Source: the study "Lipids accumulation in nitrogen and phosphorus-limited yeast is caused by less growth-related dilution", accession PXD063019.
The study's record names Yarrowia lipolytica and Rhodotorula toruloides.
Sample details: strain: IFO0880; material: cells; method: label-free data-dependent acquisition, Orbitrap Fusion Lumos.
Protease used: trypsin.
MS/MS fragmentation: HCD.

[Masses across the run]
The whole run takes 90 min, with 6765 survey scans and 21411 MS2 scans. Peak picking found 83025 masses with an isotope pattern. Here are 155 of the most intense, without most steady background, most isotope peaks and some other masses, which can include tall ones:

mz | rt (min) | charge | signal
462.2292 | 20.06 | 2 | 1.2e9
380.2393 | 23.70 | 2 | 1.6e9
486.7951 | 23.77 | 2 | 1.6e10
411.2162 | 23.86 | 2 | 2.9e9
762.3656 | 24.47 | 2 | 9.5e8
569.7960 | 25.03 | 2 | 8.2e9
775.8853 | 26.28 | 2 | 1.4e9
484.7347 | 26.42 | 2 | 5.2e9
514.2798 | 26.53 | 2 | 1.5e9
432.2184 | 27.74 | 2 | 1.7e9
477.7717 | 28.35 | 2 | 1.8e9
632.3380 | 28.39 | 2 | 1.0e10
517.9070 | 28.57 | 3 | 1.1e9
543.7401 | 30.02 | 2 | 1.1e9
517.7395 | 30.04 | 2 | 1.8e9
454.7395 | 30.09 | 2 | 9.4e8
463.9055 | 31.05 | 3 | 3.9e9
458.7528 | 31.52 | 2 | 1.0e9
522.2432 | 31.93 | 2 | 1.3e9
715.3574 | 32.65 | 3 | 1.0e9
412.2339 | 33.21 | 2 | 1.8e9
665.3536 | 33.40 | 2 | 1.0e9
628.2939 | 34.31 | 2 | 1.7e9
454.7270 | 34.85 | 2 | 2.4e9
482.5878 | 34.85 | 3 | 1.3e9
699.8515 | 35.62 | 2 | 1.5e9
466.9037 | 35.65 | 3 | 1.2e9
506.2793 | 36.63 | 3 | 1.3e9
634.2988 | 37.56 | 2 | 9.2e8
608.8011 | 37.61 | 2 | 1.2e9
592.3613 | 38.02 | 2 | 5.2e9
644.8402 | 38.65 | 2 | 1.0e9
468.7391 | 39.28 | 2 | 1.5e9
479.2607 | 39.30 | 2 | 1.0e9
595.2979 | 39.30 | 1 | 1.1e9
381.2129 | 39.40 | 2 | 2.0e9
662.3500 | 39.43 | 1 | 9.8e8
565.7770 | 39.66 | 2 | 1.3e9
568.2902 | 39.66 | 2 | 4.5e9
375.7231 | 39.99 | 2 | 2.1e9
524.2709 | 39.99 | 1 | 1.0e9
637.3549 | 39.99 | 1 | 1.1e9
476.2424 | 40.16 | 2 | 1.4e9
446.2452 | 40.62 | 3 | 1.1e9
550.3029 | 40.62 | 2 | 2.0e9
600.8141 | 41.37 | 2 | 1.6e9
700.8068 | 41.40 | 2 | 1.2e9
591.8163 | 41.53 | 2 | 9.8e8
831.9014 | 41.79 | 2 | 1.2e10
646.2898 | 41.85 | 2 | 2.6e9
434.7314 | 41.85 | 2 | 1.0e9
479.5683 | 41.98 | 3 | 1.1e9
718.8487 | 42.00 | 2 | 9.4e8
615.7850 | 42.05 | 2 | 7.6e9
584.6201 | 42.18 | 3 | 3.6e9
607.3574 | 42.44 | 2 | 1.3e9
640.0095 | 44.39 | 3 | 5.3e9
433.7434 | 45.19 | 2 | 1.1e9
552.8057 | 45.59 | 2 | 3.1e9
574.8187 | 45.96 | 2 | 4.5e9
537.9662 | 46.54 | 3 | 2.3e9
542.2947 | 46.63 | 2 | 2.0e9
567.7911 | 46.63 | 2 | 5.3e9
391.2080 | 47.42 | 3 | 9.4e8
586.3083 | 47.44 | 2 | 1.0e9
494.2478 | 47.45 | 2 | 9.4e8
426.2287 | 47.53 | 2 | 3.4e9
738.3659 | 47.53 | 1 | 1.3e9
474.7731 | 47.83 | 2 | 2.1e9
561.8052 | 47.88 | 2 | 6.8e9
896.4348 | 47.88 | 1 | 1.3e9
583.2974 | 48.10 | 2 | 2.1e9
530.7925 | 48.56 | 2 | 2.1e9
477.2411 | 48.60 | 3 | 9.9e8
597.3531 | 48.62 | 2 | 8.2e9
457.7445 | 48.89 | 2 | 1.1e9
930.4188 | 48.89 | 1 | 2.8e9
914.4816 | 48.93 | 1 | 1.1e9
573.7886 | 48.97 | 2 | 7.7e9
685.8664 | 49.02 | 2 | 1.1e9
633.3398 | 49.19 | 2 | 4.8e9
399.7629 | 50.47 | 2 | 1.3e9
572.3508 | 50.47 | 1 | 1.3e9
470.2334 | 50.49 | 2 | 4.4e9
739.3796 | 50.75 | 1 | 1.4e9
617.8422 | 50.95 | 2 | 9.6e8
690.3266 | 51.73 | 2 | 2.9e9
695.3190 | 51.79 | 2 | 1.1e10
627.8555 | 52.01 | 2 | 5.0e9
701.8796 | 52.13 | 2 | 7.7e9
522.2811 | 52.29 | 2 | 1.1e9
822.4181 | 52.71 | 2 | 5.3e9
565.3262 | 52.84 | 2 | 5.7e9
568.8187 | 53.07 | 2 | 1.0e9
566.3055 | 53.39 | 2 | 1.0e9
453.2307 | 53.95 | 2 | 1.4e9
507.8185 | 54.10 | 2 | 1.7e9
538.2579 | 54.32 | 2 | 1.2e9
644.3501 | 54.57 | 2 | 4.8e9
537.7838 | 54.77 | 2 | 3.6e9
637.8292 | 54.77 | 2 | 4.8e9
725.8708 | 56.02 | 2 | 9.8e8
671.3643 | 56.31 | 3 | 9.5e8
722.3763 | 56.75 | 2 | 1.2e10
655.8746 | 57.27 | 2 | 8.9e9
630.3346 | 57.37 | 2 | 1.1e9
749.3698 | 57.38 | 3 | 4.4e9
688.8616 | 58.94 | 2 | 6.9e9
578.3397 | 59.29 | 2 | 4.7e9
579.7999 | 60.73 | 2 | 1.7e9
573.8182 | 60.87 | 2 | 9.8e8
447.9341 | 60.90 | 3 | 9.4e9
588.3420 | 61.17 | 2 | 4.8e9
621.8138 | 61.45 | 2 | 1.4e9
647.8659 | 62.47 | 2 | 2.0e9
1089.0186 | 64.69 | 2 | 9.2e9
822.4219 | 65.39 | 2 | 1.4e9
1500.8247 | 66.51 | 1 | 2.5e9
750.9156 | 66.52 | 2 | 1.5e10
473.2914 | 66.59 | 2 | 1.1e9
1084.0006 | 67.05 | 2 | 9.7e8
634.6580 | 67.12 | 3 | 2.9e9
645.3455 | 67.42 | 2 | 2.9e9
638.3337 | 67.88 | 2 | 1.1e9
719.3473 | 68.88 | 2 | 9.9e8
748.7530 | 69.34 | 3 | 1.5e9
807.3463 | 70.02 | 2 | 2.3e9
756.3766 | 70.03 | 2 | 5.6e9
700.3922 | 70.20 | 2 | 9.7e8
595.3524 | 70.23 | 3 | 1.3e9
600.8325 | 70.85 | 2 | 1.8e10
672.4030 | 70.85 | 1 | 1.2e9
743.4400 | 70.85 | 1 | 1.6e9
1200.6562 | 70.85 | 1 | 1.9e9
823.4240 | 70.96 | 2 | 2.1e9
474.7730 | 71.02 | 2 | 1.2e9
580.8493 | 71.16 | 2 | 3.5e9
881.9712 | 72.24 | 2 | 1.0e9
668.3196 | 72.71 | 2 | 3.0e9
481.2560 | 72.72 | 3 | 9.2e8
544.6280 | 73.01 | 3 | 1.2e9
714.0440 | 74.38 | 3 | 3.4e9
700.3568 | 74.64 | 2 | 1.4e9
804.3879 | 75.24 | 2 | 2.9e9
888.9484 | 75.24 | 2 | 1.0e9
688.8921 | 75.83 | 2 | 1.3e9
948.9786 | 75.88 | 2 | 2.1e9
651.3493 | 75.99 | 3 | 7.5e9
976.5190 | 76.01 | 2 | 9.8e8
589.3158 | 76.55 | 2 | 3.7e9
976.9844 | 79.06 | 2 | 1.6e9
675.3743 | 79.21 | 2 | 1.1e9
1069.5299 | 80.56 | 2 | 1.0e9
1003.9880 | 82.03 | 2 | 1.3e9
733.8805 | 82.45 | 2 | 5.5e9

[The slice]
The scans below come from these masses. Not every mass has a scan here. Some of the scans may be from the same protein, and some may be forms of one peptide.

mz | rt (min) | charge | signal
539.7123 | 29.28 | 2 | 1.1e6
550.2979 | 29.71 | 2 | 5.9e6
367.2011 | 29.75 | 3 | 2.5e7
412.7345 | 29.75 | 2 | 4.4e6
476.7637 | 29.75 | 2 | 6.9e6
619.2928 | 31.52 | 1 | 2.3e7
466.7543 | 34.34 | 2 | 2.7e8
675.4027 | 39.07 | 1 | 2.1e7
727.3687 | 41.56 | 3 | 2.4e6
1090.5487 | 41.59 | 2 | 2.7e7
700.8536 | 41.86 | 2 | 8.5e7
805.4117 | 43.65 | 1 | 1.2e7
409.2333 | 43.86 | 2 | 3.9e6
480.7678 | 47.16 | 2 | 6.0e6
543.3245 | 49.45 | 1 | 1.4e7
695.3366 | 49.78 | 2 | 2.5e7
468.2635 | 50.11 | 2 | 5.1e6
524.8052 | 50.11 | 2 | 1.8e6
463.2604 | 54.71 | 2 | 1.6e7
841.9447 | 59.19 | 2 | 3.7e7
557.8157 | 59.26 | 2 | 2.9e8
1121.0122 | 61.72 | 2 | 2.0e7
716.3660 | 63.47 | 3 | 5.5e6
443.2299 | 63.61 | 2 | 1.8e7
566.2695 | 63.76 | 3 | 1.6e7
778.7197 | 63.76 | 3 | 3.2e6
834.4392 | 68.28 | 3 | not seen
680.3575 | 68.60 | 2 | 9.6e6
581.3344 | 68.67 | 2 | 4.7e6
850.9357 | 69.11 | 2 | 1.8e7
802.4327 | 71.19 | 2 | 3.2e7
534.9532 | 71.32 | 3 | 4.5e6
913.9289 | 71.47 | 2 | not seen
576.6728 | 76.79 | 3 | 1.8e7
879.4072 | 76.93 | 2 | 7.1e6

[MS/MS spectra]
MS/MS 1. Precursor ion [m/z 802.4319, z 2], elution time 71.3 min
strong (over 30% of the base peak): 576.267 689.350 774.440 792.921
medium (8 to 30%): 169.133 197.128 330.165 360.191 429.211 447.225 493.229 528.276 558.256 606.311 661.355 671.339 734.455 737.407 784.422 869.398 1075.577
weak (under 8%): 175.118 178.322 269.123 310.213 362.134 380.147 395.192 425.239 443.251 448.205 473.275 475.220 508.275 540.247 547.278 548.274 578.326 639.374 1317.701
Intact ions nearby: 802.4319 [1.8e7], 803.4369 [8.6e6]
Matched peaks: 792.921 (prec-H2O(2+)) | 1075.577 (y9) | 737.407 (y12(2+)) | 869.398 (b7) | 734.455 (y6) | 528.276 (b4) | 1317.701 (y11) | 269.123 (b2-NH3) | 175.118 (y1)
Putative peptide: ERIEPEDIFVLSR at M+1
Estimated probability: 99%
Alternative assignments: none

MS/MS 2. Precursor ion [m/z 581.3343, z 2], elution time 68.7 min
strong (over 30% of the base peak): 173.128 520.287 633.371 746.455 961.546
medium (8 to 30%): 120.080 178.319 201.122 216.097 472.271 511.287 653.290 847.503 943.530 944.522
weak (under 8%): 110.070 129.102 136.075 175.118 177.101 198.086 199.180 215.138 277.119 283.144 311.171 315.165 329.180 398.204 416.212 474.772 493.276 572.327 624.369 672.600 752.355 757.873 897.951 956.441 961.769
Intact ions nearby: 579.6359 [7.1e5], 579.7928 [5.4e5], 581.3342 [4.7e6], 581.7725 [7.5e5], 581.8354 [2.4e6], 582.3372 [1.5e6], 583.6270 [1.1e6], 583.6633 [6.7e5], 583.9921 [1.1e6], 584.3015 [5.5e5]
Matched peaks: 961.546 (y8) | 173.128 (a2) | 520.287 (y4) | 633.371 (y5) | 746.455 (y6) | 201.122 (b2) | 847.503 (y7) | 472.271 (y8-H2O(2+)) | 943.530 (y8-H2O) | 120.080 (imm. F) | 944.522 (y8-NH3) | 216.097 (int NT) | 511.287 (b5-H2O) | 416.212 (b4) | 315.165 (b3) | 175.118 (y1) | 572.327 (prec-H2O(2+)) | 398.204 (b4-H2O) | 311.171 (int NTL-H2O) | 329.180 (int NTL) | 198.086 (int NT-H2O) | 624.369 (b6-H2O) | 215.138 (int TL)
Putative peptide: TVNTLLPFTR
Estimated probability: 99%
Alternative assignments: none

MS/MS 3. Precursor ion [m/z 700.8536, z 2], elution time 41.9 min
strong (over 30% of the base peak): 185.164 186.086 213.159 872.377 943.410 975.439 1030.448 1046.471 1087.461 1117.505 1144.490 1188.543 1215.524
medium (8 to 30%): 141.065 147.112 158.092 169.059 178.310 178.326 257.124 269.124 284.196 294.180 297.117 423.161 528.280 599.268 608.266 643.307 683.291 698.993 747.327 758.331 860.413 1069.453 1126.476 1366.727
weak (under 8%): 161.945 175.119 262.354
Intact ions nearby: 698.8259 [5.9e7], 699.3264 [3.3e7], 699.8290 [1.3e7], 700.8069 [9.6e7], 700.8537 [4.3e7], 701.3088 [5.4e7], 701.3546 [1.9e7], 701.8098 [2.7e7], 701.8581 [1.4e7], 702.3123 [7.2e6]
Matched peaks: 1188.543 (y11) | 1046.471 (y9) | 185.164 (a2) | 1117.505 (y10) | 213.159 (b2) | 975.439 (y8) | 747.327 (y6) | 860.413 (y7) | 284.196 (b3) | 158.092 (y1-NH3) | 175.119 (y1)
Putative peptide: VLAAADIQADEER
Estimated probability: 99%
Alternative assignments: none
Probable co-eluting peptide: ANAGGSANDDSFFK (2+), giving 147.112 (y1) | 186.086 (b2) | 257.124 (b3) | 294.180 (y2) | 528.280 (y4) | 643.307 (y5) | 758.331 (y6) | 872.377 (y7) | 943.410 (y8) | 1030.448 (y9) | 1087.461 (y10) | 1144.490 (y11) | 1215.524 (y12)

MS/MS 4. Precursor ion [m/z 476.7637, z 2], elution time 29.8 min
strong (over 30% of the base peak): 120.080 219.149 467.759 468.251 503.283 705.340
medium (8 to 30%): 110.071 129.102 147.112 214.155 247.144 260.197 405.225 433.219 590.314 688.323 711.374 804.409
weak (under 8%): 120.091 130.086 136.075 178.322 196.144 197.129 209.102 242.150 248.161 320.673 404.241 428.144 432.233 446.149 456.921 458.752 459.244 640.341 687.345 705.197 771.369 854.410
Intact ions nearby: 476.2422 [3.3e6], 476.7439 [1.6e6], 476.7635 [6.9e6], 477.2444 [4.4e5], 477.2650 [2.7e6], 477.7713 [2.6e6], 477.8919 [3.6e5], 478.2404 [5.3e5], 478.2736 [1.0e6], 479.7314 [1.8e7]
Matched peaks: 467.759 (prec-H2O(2+)) | 468.251 (prec-NH3(2+)) | 503.283 (y5) | 711.374 (y7) | 147.112 (y1) | 433.219 (b4-NH3) | 214.155 (a2) | 110.071 (imm. H) | 129.102 (y1-H2O) | 242.150 (b2) | 130.086 (y1-NH3) | 640.341 (y6) | 432.233 (b4-H2O) | 320.673 (y6(2+)) | 248.161 (y2)
Putative peptide: QLAHPSATK
Estimated probability: 99%
Alternative assignments: none

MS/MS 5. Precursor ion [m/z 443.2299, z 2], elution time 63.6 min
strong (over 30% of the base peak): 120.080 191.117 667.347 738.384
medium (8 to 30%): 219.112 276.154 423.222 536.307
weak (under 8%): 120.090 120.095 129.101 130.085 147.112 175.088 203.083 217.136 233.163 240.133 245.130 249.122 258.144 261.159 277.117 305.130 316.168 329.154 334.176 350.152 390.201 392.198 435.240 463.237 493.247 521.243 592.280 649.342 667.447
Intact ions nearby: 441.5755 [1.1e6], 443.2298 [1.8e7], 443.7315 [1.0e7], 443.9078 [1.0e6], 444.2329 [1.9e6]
Matched peaks: 120.080 (imm. F) | 667.347 (y5) | 738.384 (y6) | 191.117 (a2) | 219.112 (b2) | 423.222 (y3) | 536.307 (y4) | 276.154 (y2) | 258.144 (y2-H2O) | 147.112 (y1) | 245.130 (int ML) | 316.168 (int AML) | 217.136 (int ML-CO) | 392.198 (int MLF) | 350.152 (b3) | 277.117 (int FE) | 129.101 (y1-H2O) | 521.243 (int MLFE) | 130.085 (y1-NH3) | 261.159 (int LF) | 390.201 (int LFE) | 203.083 (int AM) | 334.176 (y5(2+)) | 435.240 (a4) | 233.163 (int LF-CO) | 175.088 (int AM-CO) | 463.237 (b4) | 249.122 (int FE-CO)
Putative peptide: FAMLFEK
Estimated probability: 99%
Alternative assignments: none

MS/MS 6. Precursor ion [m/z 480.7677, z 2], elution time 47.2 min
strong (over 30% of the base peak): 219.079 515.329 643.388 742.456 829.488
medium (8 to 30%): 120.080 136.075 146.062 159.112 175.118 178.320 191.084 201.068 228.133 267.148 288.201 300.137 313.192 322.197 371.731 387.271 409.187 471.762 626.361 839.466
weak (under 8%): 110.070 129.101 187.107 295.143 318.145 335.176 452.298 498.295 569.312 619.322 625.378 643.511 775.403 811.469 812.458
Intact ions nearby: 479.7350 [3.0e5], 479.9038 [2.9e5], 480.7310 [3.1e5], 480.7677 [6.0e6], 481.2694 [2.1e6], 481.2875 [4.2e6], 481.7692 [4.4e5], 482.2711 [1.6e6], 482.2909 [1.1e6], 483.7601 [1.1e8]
Matched peaks: 643.388 (y5) | 829.488 (y7) | 742.456 (y6) | 515.329 (y4) | 219.079 (b2) | 191.084 (a2) | 300.137 (b3-H2O) | 175.118 (y1) | 387.271 (y3) | 201.068 (b2-H2O) | 626.361 (y5-NH3) | 288.201 (y2) | 371.731 (y6(2+)) | 228.133 (int VQ) | 322.197 (y5(2+)) | 159.112 (int SV-CO) | 471.762 (prec-H2O(2+)) | 812.458 (y7-NH3) | 187.107 (int SV) | 318.145 (b3)
Putative peptide: MSVQQVLR
Estimated probability: 99%
Alternative assignments: none

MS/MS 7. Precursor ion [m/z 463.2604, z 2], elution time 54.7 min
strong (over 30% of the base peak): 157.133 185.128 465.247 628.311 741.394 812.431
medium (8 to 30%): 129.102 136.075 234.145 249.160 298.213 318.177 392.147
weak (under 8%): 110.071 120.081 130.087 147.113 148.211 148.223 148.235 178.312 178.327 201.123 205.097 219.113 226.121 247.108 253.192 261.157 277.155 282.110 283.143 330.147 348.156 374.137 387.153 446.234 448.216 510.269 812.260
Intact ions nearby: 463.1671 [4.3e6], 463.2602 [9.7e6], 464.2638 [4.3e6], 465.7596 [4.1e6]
Matched peaks: 741.394 (y6) | 812.431 (y7) | 157.133 (a2) | 628.311 (y5) | 185.128 (b2) | 465.247 (y4) | 318.177 (y3) | 129.102 (y1-H2O) | 136.075 (imm. Y) | 249.160 (int LY-CO) | 298.213 (b3) | 120.081 (imm. F) | 147.113 (y1) | 261.157 (y2) | 277.155 (int LY) | 205.097 (int FG) | 130.087 (y1-NH3) | 448.216 (y4-NH3)
Putative peptide: IALYFGNK
Estimated probability: 99%
Alternative assignments: none

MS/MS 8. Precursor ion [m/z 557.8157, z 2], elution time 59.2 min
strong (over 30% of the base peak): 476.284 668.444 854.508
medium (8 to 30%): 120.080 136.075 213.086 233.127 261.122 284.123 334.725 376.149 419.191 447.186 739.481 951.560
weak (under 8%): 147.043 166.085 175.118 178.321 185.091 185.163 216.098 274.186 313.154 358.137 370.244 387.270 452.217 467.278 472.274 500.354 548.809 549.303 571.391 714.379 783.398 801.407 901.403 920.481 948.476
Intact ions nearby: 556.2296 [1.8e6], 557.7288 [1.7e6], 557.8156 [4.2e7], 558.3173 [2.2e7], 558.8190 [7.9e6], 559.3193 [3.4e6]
Matched peaks: 476.284 (y9(2+)) | 668.444 (y6) | 854.508 (y8) | 739.481 (y7) | 136.075 (imm. Y) | 284.123 (int PDA) | 447.186 (b4) | 951.560 (y9) | 233.127 (a2) | 213.086 (int PD) | 376.149 (b3) | 334.725 (y6(2+)) | 261.122 (b2) | 419.191 (a4) | 571.391 (y5) | 467.278 (y9-H2O(2+)) | 175.118 (y1) | 387.270 (y3) | 548.809 (prec-H2O(2+)) | 549.303 (prec-NH3(2+)) | 370.244 (y7(2+)) | 500.354 (y4) | 185.091 (int PD-CO) | 274.186 (y2) | 358.137 (b3-H2O)
Putative peptide: YPDAPAILVR
Estimated probability: 99%
Alternative assignments: none

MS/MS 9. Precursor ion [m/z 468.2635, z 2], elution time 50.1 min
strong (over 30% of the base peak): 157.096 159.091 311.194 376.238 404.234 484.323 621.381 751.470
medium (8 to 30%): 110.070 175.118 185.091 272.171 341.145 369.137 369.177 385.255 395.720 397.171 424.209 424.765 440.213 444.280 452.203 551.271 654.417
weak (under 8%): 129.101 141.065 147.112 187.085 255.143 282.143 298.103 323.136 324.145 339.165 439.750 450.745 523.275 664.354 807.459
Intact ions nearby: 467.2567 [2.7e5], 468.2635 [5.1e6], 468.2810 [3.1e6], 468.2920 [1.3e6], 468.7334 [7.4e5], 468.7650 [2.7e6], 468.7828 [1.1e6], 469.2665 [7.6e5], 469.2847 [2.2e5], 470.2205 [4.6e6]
Matched peaks: 484.323 (y4) | 311.194 (y5(2+)) | 621.381 (y5) | 159.091 (imm. W) | 404.234 (y6(2+)) | 385.255 (y3) | 110.070 (imm. H) | 272.171 (y2) | 452.203 (b4) | 395.720 (y6-NH3(2+)) | 551.271 (b5) | 424.209 (a4) | 175.118 (y1) | 324.145 (int WH) | 807.459 (y6) | 664.354 (b6) | 439.750 (y7(2+)) | 523.275 (a5) | 255.143 (y2-NH3)
Putative peptide: GAWHVLPR
Estimated probability: 99%
Alternative assignments: none

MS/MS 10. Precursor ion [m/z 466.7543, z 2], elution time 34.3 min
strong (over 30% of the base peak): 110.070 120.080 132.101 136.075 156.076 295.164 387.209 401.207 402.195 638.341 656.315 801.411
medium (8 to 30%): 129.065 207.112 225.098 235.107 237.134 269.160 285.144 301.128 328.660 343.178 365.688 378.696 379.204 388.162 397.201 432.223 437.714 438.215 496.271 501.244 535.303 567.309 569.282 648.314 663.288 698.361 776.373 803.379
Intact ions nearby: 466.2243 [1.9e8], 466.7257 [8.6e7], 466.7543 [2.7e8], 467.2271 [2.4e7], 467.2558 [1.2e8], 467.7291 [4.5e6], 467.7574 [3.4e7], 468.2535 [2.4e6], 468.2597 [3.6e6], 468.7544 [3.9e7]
Matched peaks: 136.075 (imm. Y) | 132.101 (y1) | 110.070 (imm. H) | 801.411 (b7) | 401.207 (b7(2+)) | 295.164 (y2) | 638.341 (b6) | 567.309 (b5) | 496.271 (b4) | 397.201 (b3)
Putative peptide: MKHVAAYL
Estimated probability: 95%
Alternative assignments: none

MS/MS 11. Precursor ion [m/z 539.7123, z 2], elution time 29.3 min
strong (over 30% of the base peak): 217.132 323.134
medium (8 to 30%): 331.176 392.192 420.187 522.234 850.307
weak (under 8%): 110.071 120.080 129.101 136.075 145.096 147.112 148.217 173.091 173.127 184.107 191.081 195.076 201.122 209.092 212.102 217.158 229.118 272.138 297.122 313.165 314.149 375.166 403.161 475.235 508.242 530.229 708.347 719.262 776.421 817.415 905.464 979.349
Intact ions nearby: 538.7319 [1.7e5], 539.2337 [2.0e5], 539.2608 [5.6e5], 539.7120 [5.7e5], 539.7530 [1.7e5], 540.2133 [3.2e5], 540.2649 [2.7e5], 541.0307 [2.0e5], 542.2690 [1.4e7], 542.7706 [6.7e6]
Matched peaks: 850.307 (y6) | 201.122 (a2) | 979.349 (y7) | 229.118 (b2) | 719.262 (y5) | 129.101 (y1-H2O) | 147.112 (y1)
Putative peptide: VEMDDC(nem)NK
Estimated probability: 85%
Alternative assignments: none

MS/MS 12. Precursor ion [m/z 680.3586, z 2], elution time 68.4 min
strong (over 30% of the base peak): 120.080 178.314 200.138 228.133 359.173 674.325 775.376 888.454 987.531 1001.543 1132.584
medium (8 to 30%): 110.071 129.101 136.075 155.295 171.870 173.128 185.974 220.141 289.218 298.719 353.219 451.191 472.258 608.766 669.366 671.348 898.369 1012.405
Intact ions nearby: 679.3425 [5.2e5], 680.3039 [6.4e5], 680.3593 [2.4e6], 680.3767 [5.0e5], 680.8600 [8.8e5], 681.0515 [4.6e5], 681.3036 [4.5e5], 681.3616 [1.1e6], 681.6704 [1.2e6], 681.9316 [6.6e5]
Matched peaks: 775.376 (y8) | 888.454 (y9) | 1001.543 (y10) | 359.173 (b3) | 674.325 (y7) | 200.138 (a2) | 1132.584 (y11) | 228.133 (b2) | 671.348 (prec-H2O(2+)) | 129.101 (y1-H2O) | 669.366 (b6-NH3) | 472.258 (b4)
Putative peptide: NLMLLTGPNMAGK
Estimated probability: 90%
Alternative assignments: none

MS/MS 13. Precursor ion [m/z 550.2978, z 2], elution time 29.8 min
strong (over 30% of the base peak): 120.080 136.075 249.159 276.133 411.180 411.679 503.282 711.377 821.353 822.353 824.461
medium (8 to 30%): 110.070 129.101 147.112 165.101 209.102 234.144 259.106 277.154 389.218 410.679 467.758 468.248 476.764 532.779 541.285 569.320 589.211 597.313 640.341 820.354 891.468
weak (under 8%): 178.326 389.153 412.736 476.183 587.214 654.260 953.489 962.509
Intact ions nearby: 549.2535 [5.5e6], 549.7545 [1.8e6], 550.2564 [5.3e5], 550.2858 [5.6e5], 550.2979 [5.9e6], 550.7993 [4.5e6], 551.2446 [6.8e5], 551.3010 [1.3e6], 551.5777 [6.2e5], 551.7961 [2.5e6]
Relative to scan 4, the neutral mass is about 147.07 Da heavier. Recurring here: that scan's y1, y5, y6 and y7. Shifted by that mass: scan 4's b2 to 389.218 (b3 here).
Matched peaks: 824.461 (y8) | 276.133 (b2) | 503.282 (y5) | 120.080 (imm. F) | 711.377 (y7) | 640.341 (y6) | 259.106 (b2-NH3) | 110.070 (imm. H) | 389.218 (b3) | 476.764 (y9(2+)) | 597.313 (b5) | 209.102 (int AH) | 467.758 (y9-H2O(2+)) | 569.320 (a5) | 129.101 (y1-H2O) | 147.112 (y1) | 412.736 (y8(2+)) | 953.489 (b9)
Putative peptide: FQLAHPSATK
Estimated probability: 99%
Alternative assignments: none

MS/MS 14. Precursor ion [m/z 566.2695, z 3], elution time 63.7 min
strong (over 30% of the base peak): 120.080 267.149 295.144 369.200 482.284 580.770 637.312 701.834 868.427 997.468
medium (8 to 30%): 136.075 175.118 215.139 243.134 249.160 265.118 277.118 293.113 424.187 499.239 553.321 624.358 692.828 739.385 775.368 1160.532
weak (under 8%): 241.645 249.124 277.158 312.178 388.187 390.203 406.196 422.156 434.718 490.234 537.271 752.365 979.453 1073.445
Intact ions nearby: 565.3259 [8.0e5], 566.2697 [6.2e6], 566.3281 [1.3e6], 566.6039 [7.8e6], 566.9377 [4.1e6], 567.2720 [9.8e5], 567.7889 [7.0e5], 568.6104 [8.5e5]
Matched peaks: 120.080 (imm. F) | 267.149 (a2) | 701.834 (y12(2+)) | 369.200 (y3) | 580.770 (y10(2+)) | 997.468 (y9) | 868.427 (y8) | 637.312 (y11(2+)) | 295.144 (b2) | 482.284 (y4) | 739.385 (y7) | 692.828 (y12-H2O(2+)) | 553.321 (y5) | 1160.532 (y10) | 775.368 (y13(2+)) | 624.358 (y6) | 424.187 (b3) | 136.075 (imm. Y) | 215.139 (int EL-CO) | 277.118 (int FE) | 293.113 (int YE) | 175.118 (y1) | 243.134 (int EL) | 499.239 (y9(2+)) | 265.118 (int YE-CO) | 490.234 (y9-H2O(2+)) | 312.178 (y2) | 537.271 (b4) | 390.203 (int FEL) | 1073.445 (b8) | 422.156 (int YEE) | 406.196 (int ELY) | 434.718 (y8(2+)) | 979.453 (y9-H2O) | 249.124 (int FE-CO) | 388.187 (int ELY-H2O) | 241.645 (y4(2+))
Putative peptide: FFELYEEDAAIGHR
Estimated probability: 99%
Alternative assignments: none

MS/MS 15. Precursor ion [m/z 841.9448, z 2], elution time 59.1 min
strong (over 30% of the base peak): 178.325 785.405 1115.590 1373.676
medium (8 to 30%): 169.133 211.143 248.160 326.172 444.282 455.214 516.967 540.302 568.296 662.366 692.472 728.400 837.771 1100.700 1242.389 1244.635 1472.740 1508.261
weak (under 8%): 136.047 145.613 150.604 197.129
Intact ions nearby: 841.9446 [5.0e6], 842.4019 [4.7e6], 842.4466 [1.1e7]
Matched peaks: 1115.590 (y11) | 785.405 (y15(2+)) | 1373.676 (y13) | 568.296 (b5) | 455.214 (int PVEE) | 1472.740 (y14) | 211.143 (b2) | 326.172 (int PVE) | 1244.635 (y12) | 169.133 (int PV-CO) | 662.366 (y6) | 540.302 (a5) | 248.160 (y2) | 197.129 (int PV)
Putative peptide: IPVEEPGEAVLTAETK
Estimated probability: 90%
Alternative assignments: none

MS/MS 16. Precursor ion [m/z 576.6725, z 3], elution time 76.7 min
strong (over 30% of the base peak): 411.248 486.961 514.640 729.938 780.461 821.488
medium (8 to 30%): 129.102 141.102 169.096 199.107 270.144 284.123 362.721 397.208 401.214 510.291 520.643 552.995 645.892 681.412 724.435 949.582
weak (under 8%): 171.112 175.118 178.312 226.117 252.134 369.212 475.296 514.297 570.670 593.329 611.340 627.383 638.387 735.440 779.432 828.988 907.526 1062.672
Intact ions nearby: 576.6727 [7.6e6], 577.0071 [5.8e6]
Matched peaks: 729.938 (y13(2+)) | 411.248 (y7(2+)) | 821.488 (y7) | 780.461 (y14(2+)) | 486.961 (y13(3+)) | 724.435 (y6) | 552.995 (y15(3+)) | 270.144 (b3) | 169.096 (b2) | 141.102 (a2) | 397.208 (int PADL) | 510.291 (int PADLL) | 520.643 (y14(3+)) | 199.107 (int PT) | 949.582 (y8) | 645.892 (y11(2+)) | 681.412 (y12(2+)) | 401.214 (y3) | 362.721 (y6(2+)) | 284.123 (int PAD) | 638.387 (int PADLLK) | 779.432 (b8) | 828.988 (y15(2+)) | 171.112 (int PT-CO) | 475.296 (y8(2+)) | 907.526 (b9) | 1062.672 (y9) | 252.134 (b3-H2O) | 570.670 (prec-H2O(3+)) | 514.297 (y4) | 175.118 (y1) | 627.383 (y5)
Putative peptide: APTPADLLKPPLLPER
Estimated probability: 99%
Alternative assignments: none

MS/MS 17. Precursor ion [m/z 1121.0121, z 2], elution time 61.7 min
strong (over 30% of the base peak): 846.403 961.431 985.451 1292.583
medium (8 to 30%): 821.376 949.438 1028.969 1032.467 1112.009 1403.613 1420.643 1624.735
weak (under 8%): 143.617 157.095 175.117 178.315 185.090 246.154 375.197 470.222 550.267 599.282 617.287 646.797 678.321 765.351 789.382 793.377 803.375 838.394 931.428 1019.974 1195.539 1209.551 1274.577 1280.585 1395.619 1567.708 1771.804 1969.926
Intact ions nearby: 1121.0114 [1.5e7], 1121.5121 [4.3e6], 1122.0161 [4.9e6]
Matched peaks: 1292.583 (y14) | 846.403 (y10) | 961.431 (y11) | 985.451 (y20(2+)) | 949.438 (b9) | 1624.735 (y17) | 1420.643 (y15) | 1112.009 (prec-H2O(2+)) | 1032.467 (y12) | 1028.969 (y21(2+)) | 821.376 (b8) | 1403.613 (y15-NH3) | 1567.708 (y16) | 1280.585 (b12) | 678.321 (int PTFGFQ) | 246.154 (y2) | 931.428 (b9-H2O) | 617.287 (b6) | 599.282 (b6-H2O) | 1019.974 (y21-H2O(2+)) | 185.090 (b2) | 157.095 (a2) | 1195.539 (y13) | 789.382 (y9) | 1395.619 (b13) | 175.117 (y1) | 803.375 (b8-H2O) | 1274.577 (y14-H2O) | 1771.804 (y18) | 375.197 (y3) | 470.222 (b5) | 550.267 (int PTFGF) | 646.797 (y14(2+)) | 1209.551 (b11)
Putative peptide: SPSPTFGFQPYAN(deam)GGGGGSVEAR
Estimated probability: 99%
Alternative assignments: none

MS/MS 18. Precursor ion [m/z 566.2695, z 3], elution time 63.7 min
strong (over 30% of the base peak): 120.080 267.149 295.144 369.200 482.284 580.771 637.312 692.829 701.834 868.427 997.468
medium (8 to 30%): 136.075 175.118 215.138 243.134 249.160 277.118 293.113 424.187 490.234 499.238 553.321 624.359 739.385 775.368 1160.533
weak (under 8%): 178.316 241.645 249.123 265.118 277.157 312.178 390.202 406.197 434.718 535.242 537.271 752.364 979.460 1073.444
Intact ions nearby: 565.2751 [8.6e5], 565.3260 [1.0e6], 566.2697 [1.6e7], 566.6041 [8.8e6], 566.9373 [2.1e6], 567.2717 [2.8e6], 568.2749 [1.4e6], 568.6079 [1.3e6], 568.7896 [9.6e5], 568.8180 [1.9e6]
Same precursor as scan 14 and at about the same time. The peaks in common include scan 14's y8(2+), y9, y9(2+), y10, y10(2+), y11(2+), y12(2+) and y13(2+).
Matched peaks: 267.149 (a2) | 120.080 (imm. F) | 701.834 (y12(2+)) | 369.200 (y3) | 580.771 (y10(2+)) | 997.468 (y9) | 637.312 (y11(2+)) | 295.144 (b2) | 868.427 (y8) | 482.284 (y4) | 692.829 (y12-H2O(2+)) | 739.385 (y7) | 553.321 (y5) | 1160.533 (y10) | 775.368 (y13(2+)) | 136.075 (imm. Y) | 624.359 (y6) | 424.187 (b3) | 215.138 (int EL-CO) | 293.113 (int YE) | 277.118 (int FE) | 499.238 (y9(2+)) | 175.118 (y1) | 243.134 (int EL) | 490.234 (y9-H2O(2+)) | 265.118 (int YE-CO) | 390.202 (int FEL) | 312.178 (y2) | 537.271 (b4) | 434.718 (y8(2+)) | 1073.444 (b8) | 406.197 (int ELY) | 241.645 (y4(2+)) | 249.123 (int FE-CO) | 979.460 (y9-H2O) | 535.242 (int ELYE)
Putative peptide: FFELYEEDAAIGHR
Estimated probability: 99%
Alternative assignments: none

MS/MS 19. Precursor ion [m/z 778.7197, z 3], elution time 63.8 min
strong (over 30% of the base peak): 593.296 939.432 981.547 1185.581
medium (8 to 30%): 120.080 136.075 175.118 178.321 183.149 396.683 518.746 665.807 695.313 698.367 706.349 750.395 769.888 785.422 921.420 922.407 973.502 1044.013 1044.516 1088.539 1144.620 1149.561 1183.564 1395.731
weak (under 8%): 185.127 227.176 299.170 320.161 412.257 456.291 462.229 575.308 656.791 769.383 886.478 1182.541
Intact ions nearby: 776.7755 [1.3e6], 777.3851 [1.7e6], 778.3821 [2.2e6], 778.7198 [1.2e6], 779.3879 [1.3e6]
Matched peaks: 1185.581 (y11) | 593.296 (y11(2+)) | 939.432 (b9) | 698.367 (y13(2+)) | 1149.561 (b11) | 973.502 (y9) | 922.407 (b9-NH3) | 921.420 (b9-H2O) | 695.313 (b7) | 396.683 (b8(2+)) | 120.080 (imm. F) | 1088.539 (y10) | 785.422 (y7) | 1395.731 (y13) | 175.118 (y1) | 518.746 (b10(2+)) | 185.127 (int IA) | 456.291 (y4) | 886.478 (y8)
Putative peptide: QHGSVDAPFPLPDSTSQNPIAR
Estimated probability: 99%
Alternative assignments: none

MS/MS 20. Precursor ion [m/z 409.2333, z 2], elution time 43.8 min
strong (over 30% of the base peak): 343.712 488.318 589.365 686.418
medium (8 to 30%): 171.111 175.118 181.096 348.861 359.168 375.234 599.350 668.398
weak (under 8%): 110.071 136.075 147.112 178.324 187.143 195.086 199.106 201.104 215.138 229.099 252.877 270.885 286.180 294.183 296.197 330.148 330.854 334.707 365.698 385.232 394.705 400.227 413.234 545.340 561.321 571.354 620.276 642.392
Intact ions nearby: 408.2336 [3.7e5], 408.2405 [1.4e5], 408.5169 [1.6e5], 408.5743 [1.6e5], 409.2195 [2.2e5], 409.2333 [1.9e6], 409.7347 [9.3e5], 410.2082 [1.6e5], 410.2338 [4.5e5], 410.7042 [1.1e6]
Matched peaks: 686.418 (y6) | 343.712 (y6(2+)) | 589.365 (y5) | 488.318 (y4) | 375.234 (y3) | 175.118 (y1) | 181.096 (int PT-H2O) | 171.111 (int PT-CO) | 199.106 (int PT) | 201.104 (a2) | 334.707 (y6-H2O(2+)) | 571.354 (y5-H2O) | 286.180 (y5-H2O(2+)) | 400.227 (prec-H2O(2+)) | 229.099 (b2) | 187.143 (int TL-CO) | 330.148 (b3) | 215.138 (int TL)
Putative peptide: MPTLTVR
Estimated probability: 99%
Alternative assignments: none

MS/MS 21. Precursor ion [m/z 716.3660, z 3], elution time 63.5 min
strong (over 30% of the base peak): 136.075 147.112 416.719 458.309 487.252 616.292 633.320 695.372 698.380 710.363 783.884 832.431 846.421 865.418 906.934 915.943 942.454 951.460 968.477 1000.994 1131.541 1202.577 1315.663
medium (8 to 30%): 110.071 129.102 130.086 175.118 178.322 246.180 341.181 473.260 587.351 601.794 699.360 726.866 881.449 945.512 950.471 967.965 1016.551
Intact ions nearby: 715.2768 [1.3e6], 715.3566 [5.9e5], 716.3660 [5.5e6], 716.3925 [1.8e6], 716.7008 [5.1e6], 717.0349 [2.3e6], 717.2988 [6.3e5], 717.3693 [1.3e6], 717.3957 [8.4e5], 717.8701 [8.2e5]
Matched peaks: 951.460 (b18(2+)) | 1000.994 (b19(2+)) | 1315.663 (b13) | 1202.577 (b12) | 832.431 (y7) | 942.454 (b18-H2O(2+)) | 416.719 (y7(2+)) | 710.363 (prec-H2O(3+)) | 695.372 (y6) | 147.112 (y1) | 915.943 (b17(2+)) | 906.934 (b17-H2O(2+)) | 783.884 (b15(2+)) | 968.477 (b10) | 865.418 (b16(2+)) | 136.075 (imm. Y) | 1131.541 (b11) | 129.102 (y1-H2O) | 726.866 (b14(2+)) | 110.071 (imm. H) | 945.512 (y8) | 881.449 (b9) | 473.260 (y8(2+)) | 1016.551 (y9) | 130.086 (y1-NH3) | 950.471 (b10-H2O) | 246.180 (y2) | 601.794 (b12(2+))
Putative peptide: (pyro)-QSGIGRELGSYALHNYTAVK
Estimated probability: 99%
Alternative assignments: none

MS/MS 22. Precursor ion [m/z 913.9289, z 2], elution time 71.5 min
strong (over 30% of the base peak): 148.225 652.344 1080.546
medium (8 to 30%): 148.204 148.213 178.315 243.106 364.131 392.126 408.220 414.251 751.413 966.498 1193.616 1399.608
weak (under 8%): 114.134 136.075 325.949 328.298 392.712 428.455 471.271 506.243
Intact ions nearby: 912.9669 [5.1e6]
Matched peaks: 652.344 (y6) | 1080.546 (y10) | 1193.616 (y11) | 966.498 (y9) | 751.413 (y7) | 364.131 (a2) | 392.126 (b2) | 243.106 (int NQ) | 408.220 (y4) | 136.075 (imm. Y)
Putative peptide: C(nem)YNQLNSQVPFGGFK
Estimated probability: 99%
Alternative assignments: none

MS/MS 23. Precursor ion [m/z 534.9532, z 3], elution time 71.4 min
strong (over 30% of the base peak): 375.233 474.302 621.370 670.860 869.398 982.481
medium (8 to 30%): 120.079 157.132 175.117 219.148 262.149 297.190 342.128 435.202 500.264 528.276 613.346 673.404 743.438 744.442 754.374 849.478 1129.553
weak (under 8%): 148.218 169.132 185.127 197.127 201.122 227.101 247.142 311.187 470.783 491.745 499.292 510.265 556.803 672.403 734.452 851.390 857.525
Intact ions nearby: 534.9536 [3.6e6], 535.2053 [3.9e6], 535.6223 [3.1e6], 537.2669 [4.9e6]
Matched peaks: 869.398 (b7) | 621.370 (y5) | 474.302 (y4) | 375.233 (y3) | 982.481 (b8) | 120.079 (imm. F) | 528.276 (b4) | 1129.553 (b9) | 342.128 (int PED) | 262.149 (y2) | 849.478 (y7) | 175.117 (y1) | 435.202 (b7(2+)) | 219.148 (int FV-CO) | 754.374 (b6) | 201.122 (int LS) | 491.745 (b8(2+)) | 734.452 (y6) | 510.265 (b4-H2O) | 311.187 (y5(2+)) | 851.390 (b7-H2O) | 247.142 (int FV) | 227.101 (int EP)
Putative peptide: ERIEPEDIFVLSR
Estimated probability: 99%
Alternative assignments: none

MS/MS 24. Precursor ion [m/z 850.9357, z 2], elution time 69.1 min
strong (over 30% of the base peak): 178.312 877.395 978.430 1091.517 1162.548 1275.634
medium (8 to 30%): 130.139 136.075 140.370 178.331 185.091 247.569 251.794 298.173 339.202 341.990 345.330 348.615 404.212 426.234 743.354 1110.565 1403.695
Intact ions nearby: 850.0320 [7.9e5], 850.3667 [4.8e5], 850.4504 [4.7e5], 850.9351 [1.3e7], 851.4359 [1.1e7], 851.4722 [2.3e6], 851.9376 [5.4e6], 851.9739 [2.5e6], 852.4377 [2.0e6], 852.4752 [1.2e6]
Matched peaks: 1162.548 (y10) | 1091.517 (y9) | 1275.634 (y11) | 978.430 (y8) | 426.234 (b4) | 1403.695 (y12) | 298.173 (b3) | 185.091 (b2) | 339.202 (int PLQ)
Putative peptide: SPLQLALTTNTSAC(nem)R
Estimated probability: 99%
Alternative assignments: none

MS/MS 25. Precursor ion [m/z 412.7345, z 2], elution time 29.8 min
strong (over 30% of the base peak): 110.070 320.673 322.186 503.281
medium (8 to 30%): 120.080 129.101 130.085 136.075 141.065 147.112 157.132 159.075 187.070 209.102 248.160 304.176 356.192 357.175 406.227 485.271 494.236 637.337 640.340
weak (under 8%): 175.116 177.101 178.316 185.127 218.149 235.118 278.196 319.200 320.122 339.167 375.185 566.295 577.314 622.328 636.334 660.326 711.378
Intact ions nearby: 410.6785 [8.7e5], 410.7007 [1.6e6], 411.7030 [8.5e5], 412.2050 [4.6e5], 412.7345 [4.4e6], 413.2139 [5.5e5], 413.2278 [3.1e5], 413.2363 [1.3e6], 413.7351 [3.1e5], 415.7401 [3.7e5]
Relative to scan 4, the neutral mass is about 128.06 Da lighter. The two peak together, so the shorter may have broken off the longer in the ion source. Shared peaks include scan 4's y1, y2, y5, y6, y6(2+) and y7.
Matched peaks: 503.281 (y5) | 320.673 (y6(2+)) | 110.070 (imm. H) | 322.186 (b3) | 141.065 (int SA-H2O) | 356.192 (y7(2+)) | 159.075 (int SA) | 147.112 (y1) | 129.101 (y1-H2O) | 130.085 (y1-NH3) | 640.340 (y6) | 157.132 (a2) | 304.176 (b3-H2O) | 209.102 (int AH) | 357.175 (int PSAT) | 248.160 (y2) | 485.271 (y5-H2O) | 406.227 (y4) | 235.118 (int HP) | 711.378 (y7) | 185.127 (b2) | 319.200 (y3) | 622.328 (y6-H2O) | 577.314 (b6)
Putative peptide: LAHPSATK
Estimated probability: 99%
Alternative assignments: none

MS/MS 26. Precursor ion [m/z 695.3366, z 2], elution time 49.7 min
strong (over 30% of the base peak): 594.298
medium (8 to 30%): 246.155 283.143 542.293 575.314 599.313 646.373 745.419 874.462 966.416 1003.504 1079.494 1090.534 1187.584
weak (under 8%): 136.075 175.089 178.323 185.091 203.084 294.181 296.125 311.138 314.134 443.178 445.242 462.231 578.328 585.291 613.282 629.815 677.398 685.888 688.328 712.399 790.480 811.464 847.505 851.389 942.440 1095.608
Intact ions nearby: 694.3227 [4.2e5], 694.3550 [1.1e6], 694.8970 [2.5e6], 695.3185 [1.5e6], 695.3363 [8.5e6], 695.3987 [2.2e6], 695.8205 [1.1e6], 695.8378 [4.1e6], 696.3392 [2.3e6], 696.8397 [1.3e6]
Matched peaks: 594.298 (y11(2+)) | 1187.584 (y11) | 745.419 (y7) | 1090.534 (y10) | 246.155 (y2) | 874.462 (y8) | 575.314 (y5) | 1003.504 (y9) | 185.091 (int PS) | 585.291 (y11-H2O(2+)) | 175.089 (a2) | 443.178 (int PSEE) | 462.231 (y4) | 629.815 (y12(2+)) | 203.084 (b2) | 314.134 (int PSE) | 296.125 (int PSE-H2O) | 613.282 (int PSEEGL)
Putative peptide: MAPSEEGLLTDAR
Estimated probability: 99%
Alternative assignments: none
Probable co-eluting peptide: FYIDYSGPANDK (2+), giving 311.138 (b2) | 688.328 (y7) | 851.389 (y8) | 966.416 (y9) | 1079.494 (y10)

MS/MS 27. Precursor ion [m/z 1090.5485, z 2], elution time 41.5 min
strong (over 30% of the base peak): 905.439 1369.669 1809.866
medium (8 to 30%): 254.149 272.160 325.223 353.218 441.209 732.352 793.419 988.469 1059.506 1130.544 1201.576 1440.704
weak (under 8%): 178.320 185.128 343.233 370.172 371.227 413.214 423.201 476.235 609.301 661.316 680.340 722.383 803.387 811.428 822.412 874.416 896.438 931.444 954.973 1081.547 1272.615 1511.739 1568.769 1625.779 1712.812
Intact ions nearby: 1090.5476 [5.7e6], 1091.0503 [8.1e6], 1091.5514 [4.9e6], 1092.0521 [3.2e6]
Matched peaks: 905.439 (y23(2+)) | 1369.669 (y17) | 1809.866 (y23) | 441.209 (int PSGGAA) | 254.149 (b3-H2O) | 1440.704 (y18) | 1059.506 (y13) | 988.469 (y12) | 1130.544 (y14) | 272.160 (b3) | 353.218 (b4-H2O) | 793.419 (b10-H2O) | 1201.576 (y15) | 732.352 (y8) | 661.316 (y7) | 185.128 (b2) | 803.387 (y9) | 370.172 (int PSGGA) | 811.428 (b10) | 343.233 (a4) | 954.973 (y24(2+)) | 722.383 (b9-H2O) | 1568.769 (y20) | 931.444 (y11) | 1712.812 (y22) | 896.438 (y23-H2O(2+)) | 476.235 (y4) | 1511.739 (y19) | 1625.779 (y21) | 1081.547 (prec-H2O(2+)) | 1272.615 (y16) | 371.227 (b4) | 874.416 (y10)
Putative peptide: LASVPSGGAAPAAAAGGAAAGGAAEEK
Estimated probability: 99%
Alternative assignments: none

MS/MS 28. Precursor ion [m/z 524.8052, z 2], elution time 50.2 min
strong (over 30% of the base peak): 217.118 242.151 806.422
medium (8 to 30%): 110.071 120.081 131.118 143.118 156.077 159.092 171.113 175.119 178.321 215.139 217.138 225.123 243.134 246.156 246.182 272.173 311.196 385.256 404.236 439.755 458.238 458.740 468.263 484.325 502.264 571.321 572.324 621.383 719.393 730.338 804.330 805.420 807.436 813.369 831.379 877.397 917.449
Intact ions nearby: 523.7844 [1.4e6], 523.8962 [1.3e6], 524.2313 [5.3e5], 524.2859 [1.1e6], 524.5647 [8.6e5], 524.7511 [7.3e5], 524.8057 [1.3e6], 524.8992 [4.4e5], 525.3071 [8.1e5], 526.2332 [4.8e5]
Compared with scan 9, this peptide measures about 113.08 Da heavier. The two peak together, so the shorter may have broken off the longer in the ion source. Recurring here: scan 9's y1, y2, y3, y4, y5, y5(2+), y6(2+) and y7(2+).
Matched peaks: 242.151 (b3) | 621.383 (y5) | 484.325 (y4) | 468.263 (y8(2+)) | 159.092 (imm. W) | 404.236 (y6(2+)) | 385.256 (y3) | 175.119 (y1) | 272.173 (y2) | 439.755 (y7(2+)) | 143.118 (a2) | 311.196 (y5(2+)) | 110.071 (imm. H) | 171.113 (b2)
Putative peptide: LGAWHVLPR
Estimated probability: 99%
Alternative assignments: none

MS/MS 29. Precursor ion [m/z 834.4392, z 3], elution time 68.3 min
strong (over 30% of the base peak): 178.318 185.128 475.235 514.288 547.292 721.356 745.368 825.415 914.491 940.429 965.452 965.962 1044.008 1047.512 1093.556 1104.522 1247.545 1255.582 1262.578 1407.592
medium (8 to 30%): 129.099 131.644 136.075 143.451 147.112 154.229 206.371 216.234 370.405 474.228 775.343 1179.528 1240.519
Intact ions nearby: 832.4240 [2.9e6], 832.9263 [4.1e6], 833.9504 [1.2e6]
Matched peaks: 1104.522 (y11) | 514.288 (b9(2+)) | 1262.578 (y13) | 914.491 (b8) | 745.368 (y7) | 136.075 (imm. Y) | 147.112 (y1)
Putative peptide: MKHVAAYLLLVSAGNTSPSAEDVK
Estimated probability: 90%
Alternative assignments: none

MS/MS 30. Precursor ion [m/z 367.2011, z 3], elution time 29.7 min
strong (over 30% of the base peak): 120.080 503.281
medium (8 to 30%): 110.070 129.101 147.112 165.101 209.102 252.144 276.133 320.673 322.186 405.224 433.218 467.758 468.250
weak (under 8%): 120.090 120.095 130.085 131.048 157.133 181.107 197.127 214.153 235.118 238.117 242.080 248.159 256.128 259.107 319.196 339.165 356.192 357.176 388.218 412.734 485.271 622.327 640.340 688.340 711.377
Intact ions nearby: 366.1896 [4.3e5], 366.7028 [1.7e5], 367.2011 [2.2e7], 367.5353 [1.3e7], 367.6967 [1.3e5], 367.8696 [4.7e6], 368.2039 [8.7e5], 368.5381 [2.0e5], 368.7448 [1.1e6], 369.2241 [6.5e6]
The same neutral mass as scan 13, at another charge and at about the same time. The peaks in common include scan 13's b2, y1, y5, y6, y7 and y8(2+).
Matched peaks: 120.080 (imm. F) | 503.281 (y5) | 110.070 (imm. H) | 320.673 (y6(2+)) | 468.250 (y9-NH3(2+)) | 129.101 (y1-H2O) | 322.186 (int LAH) | 252.144 (y5(2+)) | 276.133 (b2) | 147.112 (y1) | 209.102 (int AH) | 467.758 (y9-H2O(2+)) | 412.734 (y8(2+)) | 130.085 (y1-NH3) | 248.159 (y2) | 485.271 (y5-H2O) | 711.377 (y7) | 640.340 (y6) | 357.176 (int PSAT) | 356.192 (y7(2+)) | 259.107 (b2-NH3) | 319.196 (y3) | 181.107 (int AH-CO) | 256.128 (int PSA) | 622.327 (y6-H2O) | 238.117 (int PSA-H2O) | 235.118 (int HP) | 388.218 (y4-H2O)
Putative peptide: FQLAHPSATK
Estimated probability: 99%
Alternative assignments: none

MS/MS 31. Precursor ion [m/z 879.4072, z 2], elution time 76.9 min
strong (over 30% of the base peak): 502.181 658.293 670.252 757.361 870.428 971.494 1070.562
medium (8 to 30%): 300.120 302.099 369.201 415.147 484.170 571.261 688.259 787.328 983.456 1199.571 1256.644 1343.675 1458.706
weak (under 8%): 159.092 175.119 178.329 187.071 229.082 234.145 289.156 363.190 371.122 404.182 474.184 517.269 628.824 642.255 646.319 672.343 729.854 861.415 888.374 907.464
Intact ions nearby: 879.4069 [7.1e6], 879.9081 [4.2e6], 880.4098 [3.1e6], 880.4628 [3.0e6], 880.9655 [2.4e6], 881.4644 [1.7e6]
Matched peaks: 971.494 (y9) | 1070.562 (y10) | 658.293 (y6) | 757.361 (y7) | 670.252 (b6-H2O) | 502.181 (b5) | 484.170 (b5-H2O) | 300.120 (b3) | 415.147 (b4) | 369.201 (y3) | 1256.644 (y11) | 787.328 (b7) | 983.456 (b9-H2O) | 1343.675 (y12) | 302.099 (int DAD) | 571.261 (y5) | 688.259 (b6) | 1458.706 (y13) | 672.343 (y12(2+)) | 888.374 (b8) | 229.082 (b2) | 175.119 (y1) | 474.184 (a5) | 159.092 (imm. W) | 187.071 (int DA) | 729.854 (y13(2+)) | 628.824 (y11(2+))
Putative peptide: (ac)-ADADSWVTLVSSDGHR
Estimated probability: 99%
Alternative assignments: none

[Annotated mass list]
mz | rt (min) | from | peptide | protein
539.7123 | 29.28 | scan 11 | VEMDDC(nem)NK | DNA mismatch repair protein (A0A0K3C8R2)
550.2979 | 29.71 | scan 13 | FQLAHPSATK | tRNA nucleotidyltransferase (A0A2T0AHJ2)
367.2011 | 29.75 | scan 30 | FQLAHPSATK | tRNA nucleotidyltransferase (A0A2T0AHJ2)
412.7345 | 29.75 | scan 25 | LAHPSATK | tRNA nucleotidyltransferase (A0A2T0AHJ2)
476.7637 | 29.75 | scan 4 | QLAHPSATK | tRNA nucleotidyltransferase (A0A2T0AHJ2)
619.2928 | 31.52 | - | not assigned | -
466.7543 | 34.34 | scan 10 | MKHVAAYL | 60s Acidic ribosomal protein-domain containing protein (A0A0K3CKG0)
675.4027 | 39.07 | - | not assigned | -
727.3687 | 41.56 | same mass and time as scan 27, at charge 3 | LASVPSGGAAPAAAAGGAAAGGAAEEK | 60s Acidic ribosomal protein-domain containing protein (A0A0K3CKG0)
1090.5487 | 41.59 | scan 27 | LASVPSGGAAPAAAAGGAAAGGAAEEK | 60s Acidic ribosomal protein-domain containing protein (A0A0K3CKG0)
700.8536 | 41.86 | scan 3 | VLAAADIQADEER | 60s Acidic ribosomal protein-domain containing protein (A0A0K3CKG0)
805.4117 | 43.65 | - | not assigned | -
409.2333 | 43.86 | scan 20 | MPTLTVR | LYR motif-containing protein Cup1-like N-terminal domain-containing protein (A0A2T0AAK0)
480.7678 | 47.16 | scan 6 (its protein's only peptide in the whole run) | MSVQQVLR | BY PROTMAP: gi|472583440|gb|EMS21073.1| C-terminal domain kinase, subunit gamma, CTK3 [Rhodosporidium toruloides NP11] gi|647396800|emb|CDR39359.1| RHTO0S04e04302g1_1 [Rhodosporidium toruloides] (A0A0K3CKK8) (rests on one peptide)
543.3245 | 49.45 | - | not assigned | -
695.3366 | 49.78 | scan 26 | MAPSEEGLLTDAR | Alpha beta-hydrolase (A0A0K3C4H6)
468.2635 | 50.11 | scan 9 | GAWHVLPR | Alpha beta-hydrolase (A0A0K3C4H6)
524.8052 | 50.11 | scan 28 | LGAWHVLPR | Alpha beta-hydrolase (A0A0K3C4H6)
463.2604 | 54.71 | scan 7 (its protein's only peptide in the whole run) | IALYFGNK | AP-2 complex subunit alpha (A0A0K3CG15) (rests on one peptide)
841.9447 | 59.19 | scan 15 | IPVEEPGEAVLTAETK | LYR motif-containing protein Cup1-like N-terminal domain-containing protein (A0A2T0AAK0)
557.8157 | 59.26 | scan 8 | YPDAPAILVR | MDE1
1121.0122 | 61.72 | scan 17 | SPSPTFGFQPYAN(deam)GGGGGSVEAR | Transmembrane adaptor Erv26-domain containing protein (A0A2T0AHF7)
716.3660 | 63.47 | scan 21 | (pyro)-QSGIGRELGSYALHNYTAVK | Aldehyde dehydrogenase (A0A0K3C8W2)
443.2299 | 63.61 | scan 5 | FAMLFEK | tRNA nucleotidyltransferase (A0A2T0AHJ2)
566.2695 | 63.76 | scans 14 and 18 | FFELYEEDAAIGHR | DNA mismatch repair protein (A0A0K3C8R2)
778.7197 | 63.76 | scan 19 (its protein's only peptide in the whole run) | QHGSVDAPFPLPDSTSQNPIAR | Ras GEF (A0A0K3CNZ0) (rests on one peptide)
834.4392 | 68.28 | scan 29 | MKHVAAYLLLVSAGNTSPSAEDVK | 60s Acidic ribosomal protein-domain containing protein (A0A0K3CKG0)
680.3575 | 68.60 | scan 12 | NLMLLTGPNMAGK | DNA mismatch repair protein (A0A0K3C8R2)
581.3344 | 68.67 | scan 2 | TVNTLLPFTR | tRNA nucleotidyltransferase (A0A2T0AHJ2)
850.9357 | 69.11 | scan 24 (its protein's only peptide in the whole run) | SPLQLALTTNTSAC(nem)R | Uroporphyrin-III C-methyltransferase (A0A0K3CUD8) (rests on one peptide)
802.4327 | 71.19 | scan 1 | ERIEPEDIFVLSR at M+1 | MDE1
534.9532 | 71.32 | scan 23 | ERIEPEDIFVLSR | MDE1
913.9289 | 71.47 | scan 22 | C(nem)YNQLNSQVPFGGFK | Aldehyde dehydrogenase (A0A0K3C8W2)
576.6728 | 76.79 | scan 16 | APTPADLLKPPLLPER | LYR motif-containing protein Cup1-like N-terminal domain-containing protein (A0A2T0AAK0)
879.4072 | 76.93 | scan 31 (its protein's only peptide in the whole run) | (ac)-ADADSWVTLVSSDGHR | Elongin-C (A0A511KJV5) (rests on one peptide)

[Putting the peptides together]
- Scans 1, 8 and 23: 2 peptides of Methylthioribulose-1-phosphate dehydratase (MDE1, A0A2T0A564). These scans cover residues 69-81 and 187-196 of its 243 residues.
- Scans 2, 4, 5, 13, 25 and 30: 5 peptides of tRNA nucleotidyltransferase (AAT19DRAFT_8546, A0A2T0AHJ2). These scans cover residues 124-130, 590-599 and 614-623 of its 659 residues.
- Scans 3, 10, 27 and 29: 4 peptides of 60s Acidic ribosomal protein-domain containing protein (FGENESH: predicted gene_9.127, A0A0K3CKG0). These scans cover residues 1-24, 26-38 and 62-88 of its 110 residues.
- Scans 9, 26 and 28: 3 peptides of Alpha beta-hydrolase (FGENESH: predicted gene_1.380, A0A0K3C4H6). These scans cover residues 75-83 and 161-173 of its 381 residues.
- Scans 11, 12, 14 and 18: 3 peptides of DNA mismatch repair protein (FGENESH: predicted gene_2.288, A0A0K3C8R2). These scans cover residues 356-369, 997-1009 and 1061-1068 of its 1245 residues.
- Scans 15, 16 and 20: 3 peptides of LYR motif-containing protein Cup1-like N-terminal domain-containing protein (AAT19DRAFT_14053, A0A2T0AAK0). These scans cover residues 124-139 and 298-320 of its 372 residues.
- Scans 21 and 22: 2 peptides of Aldehyde dehydrogenase (FGENESH: predicted gene_2.122, A0A0K3C8W2). These scans cover residues 457-491 of its 503 residues.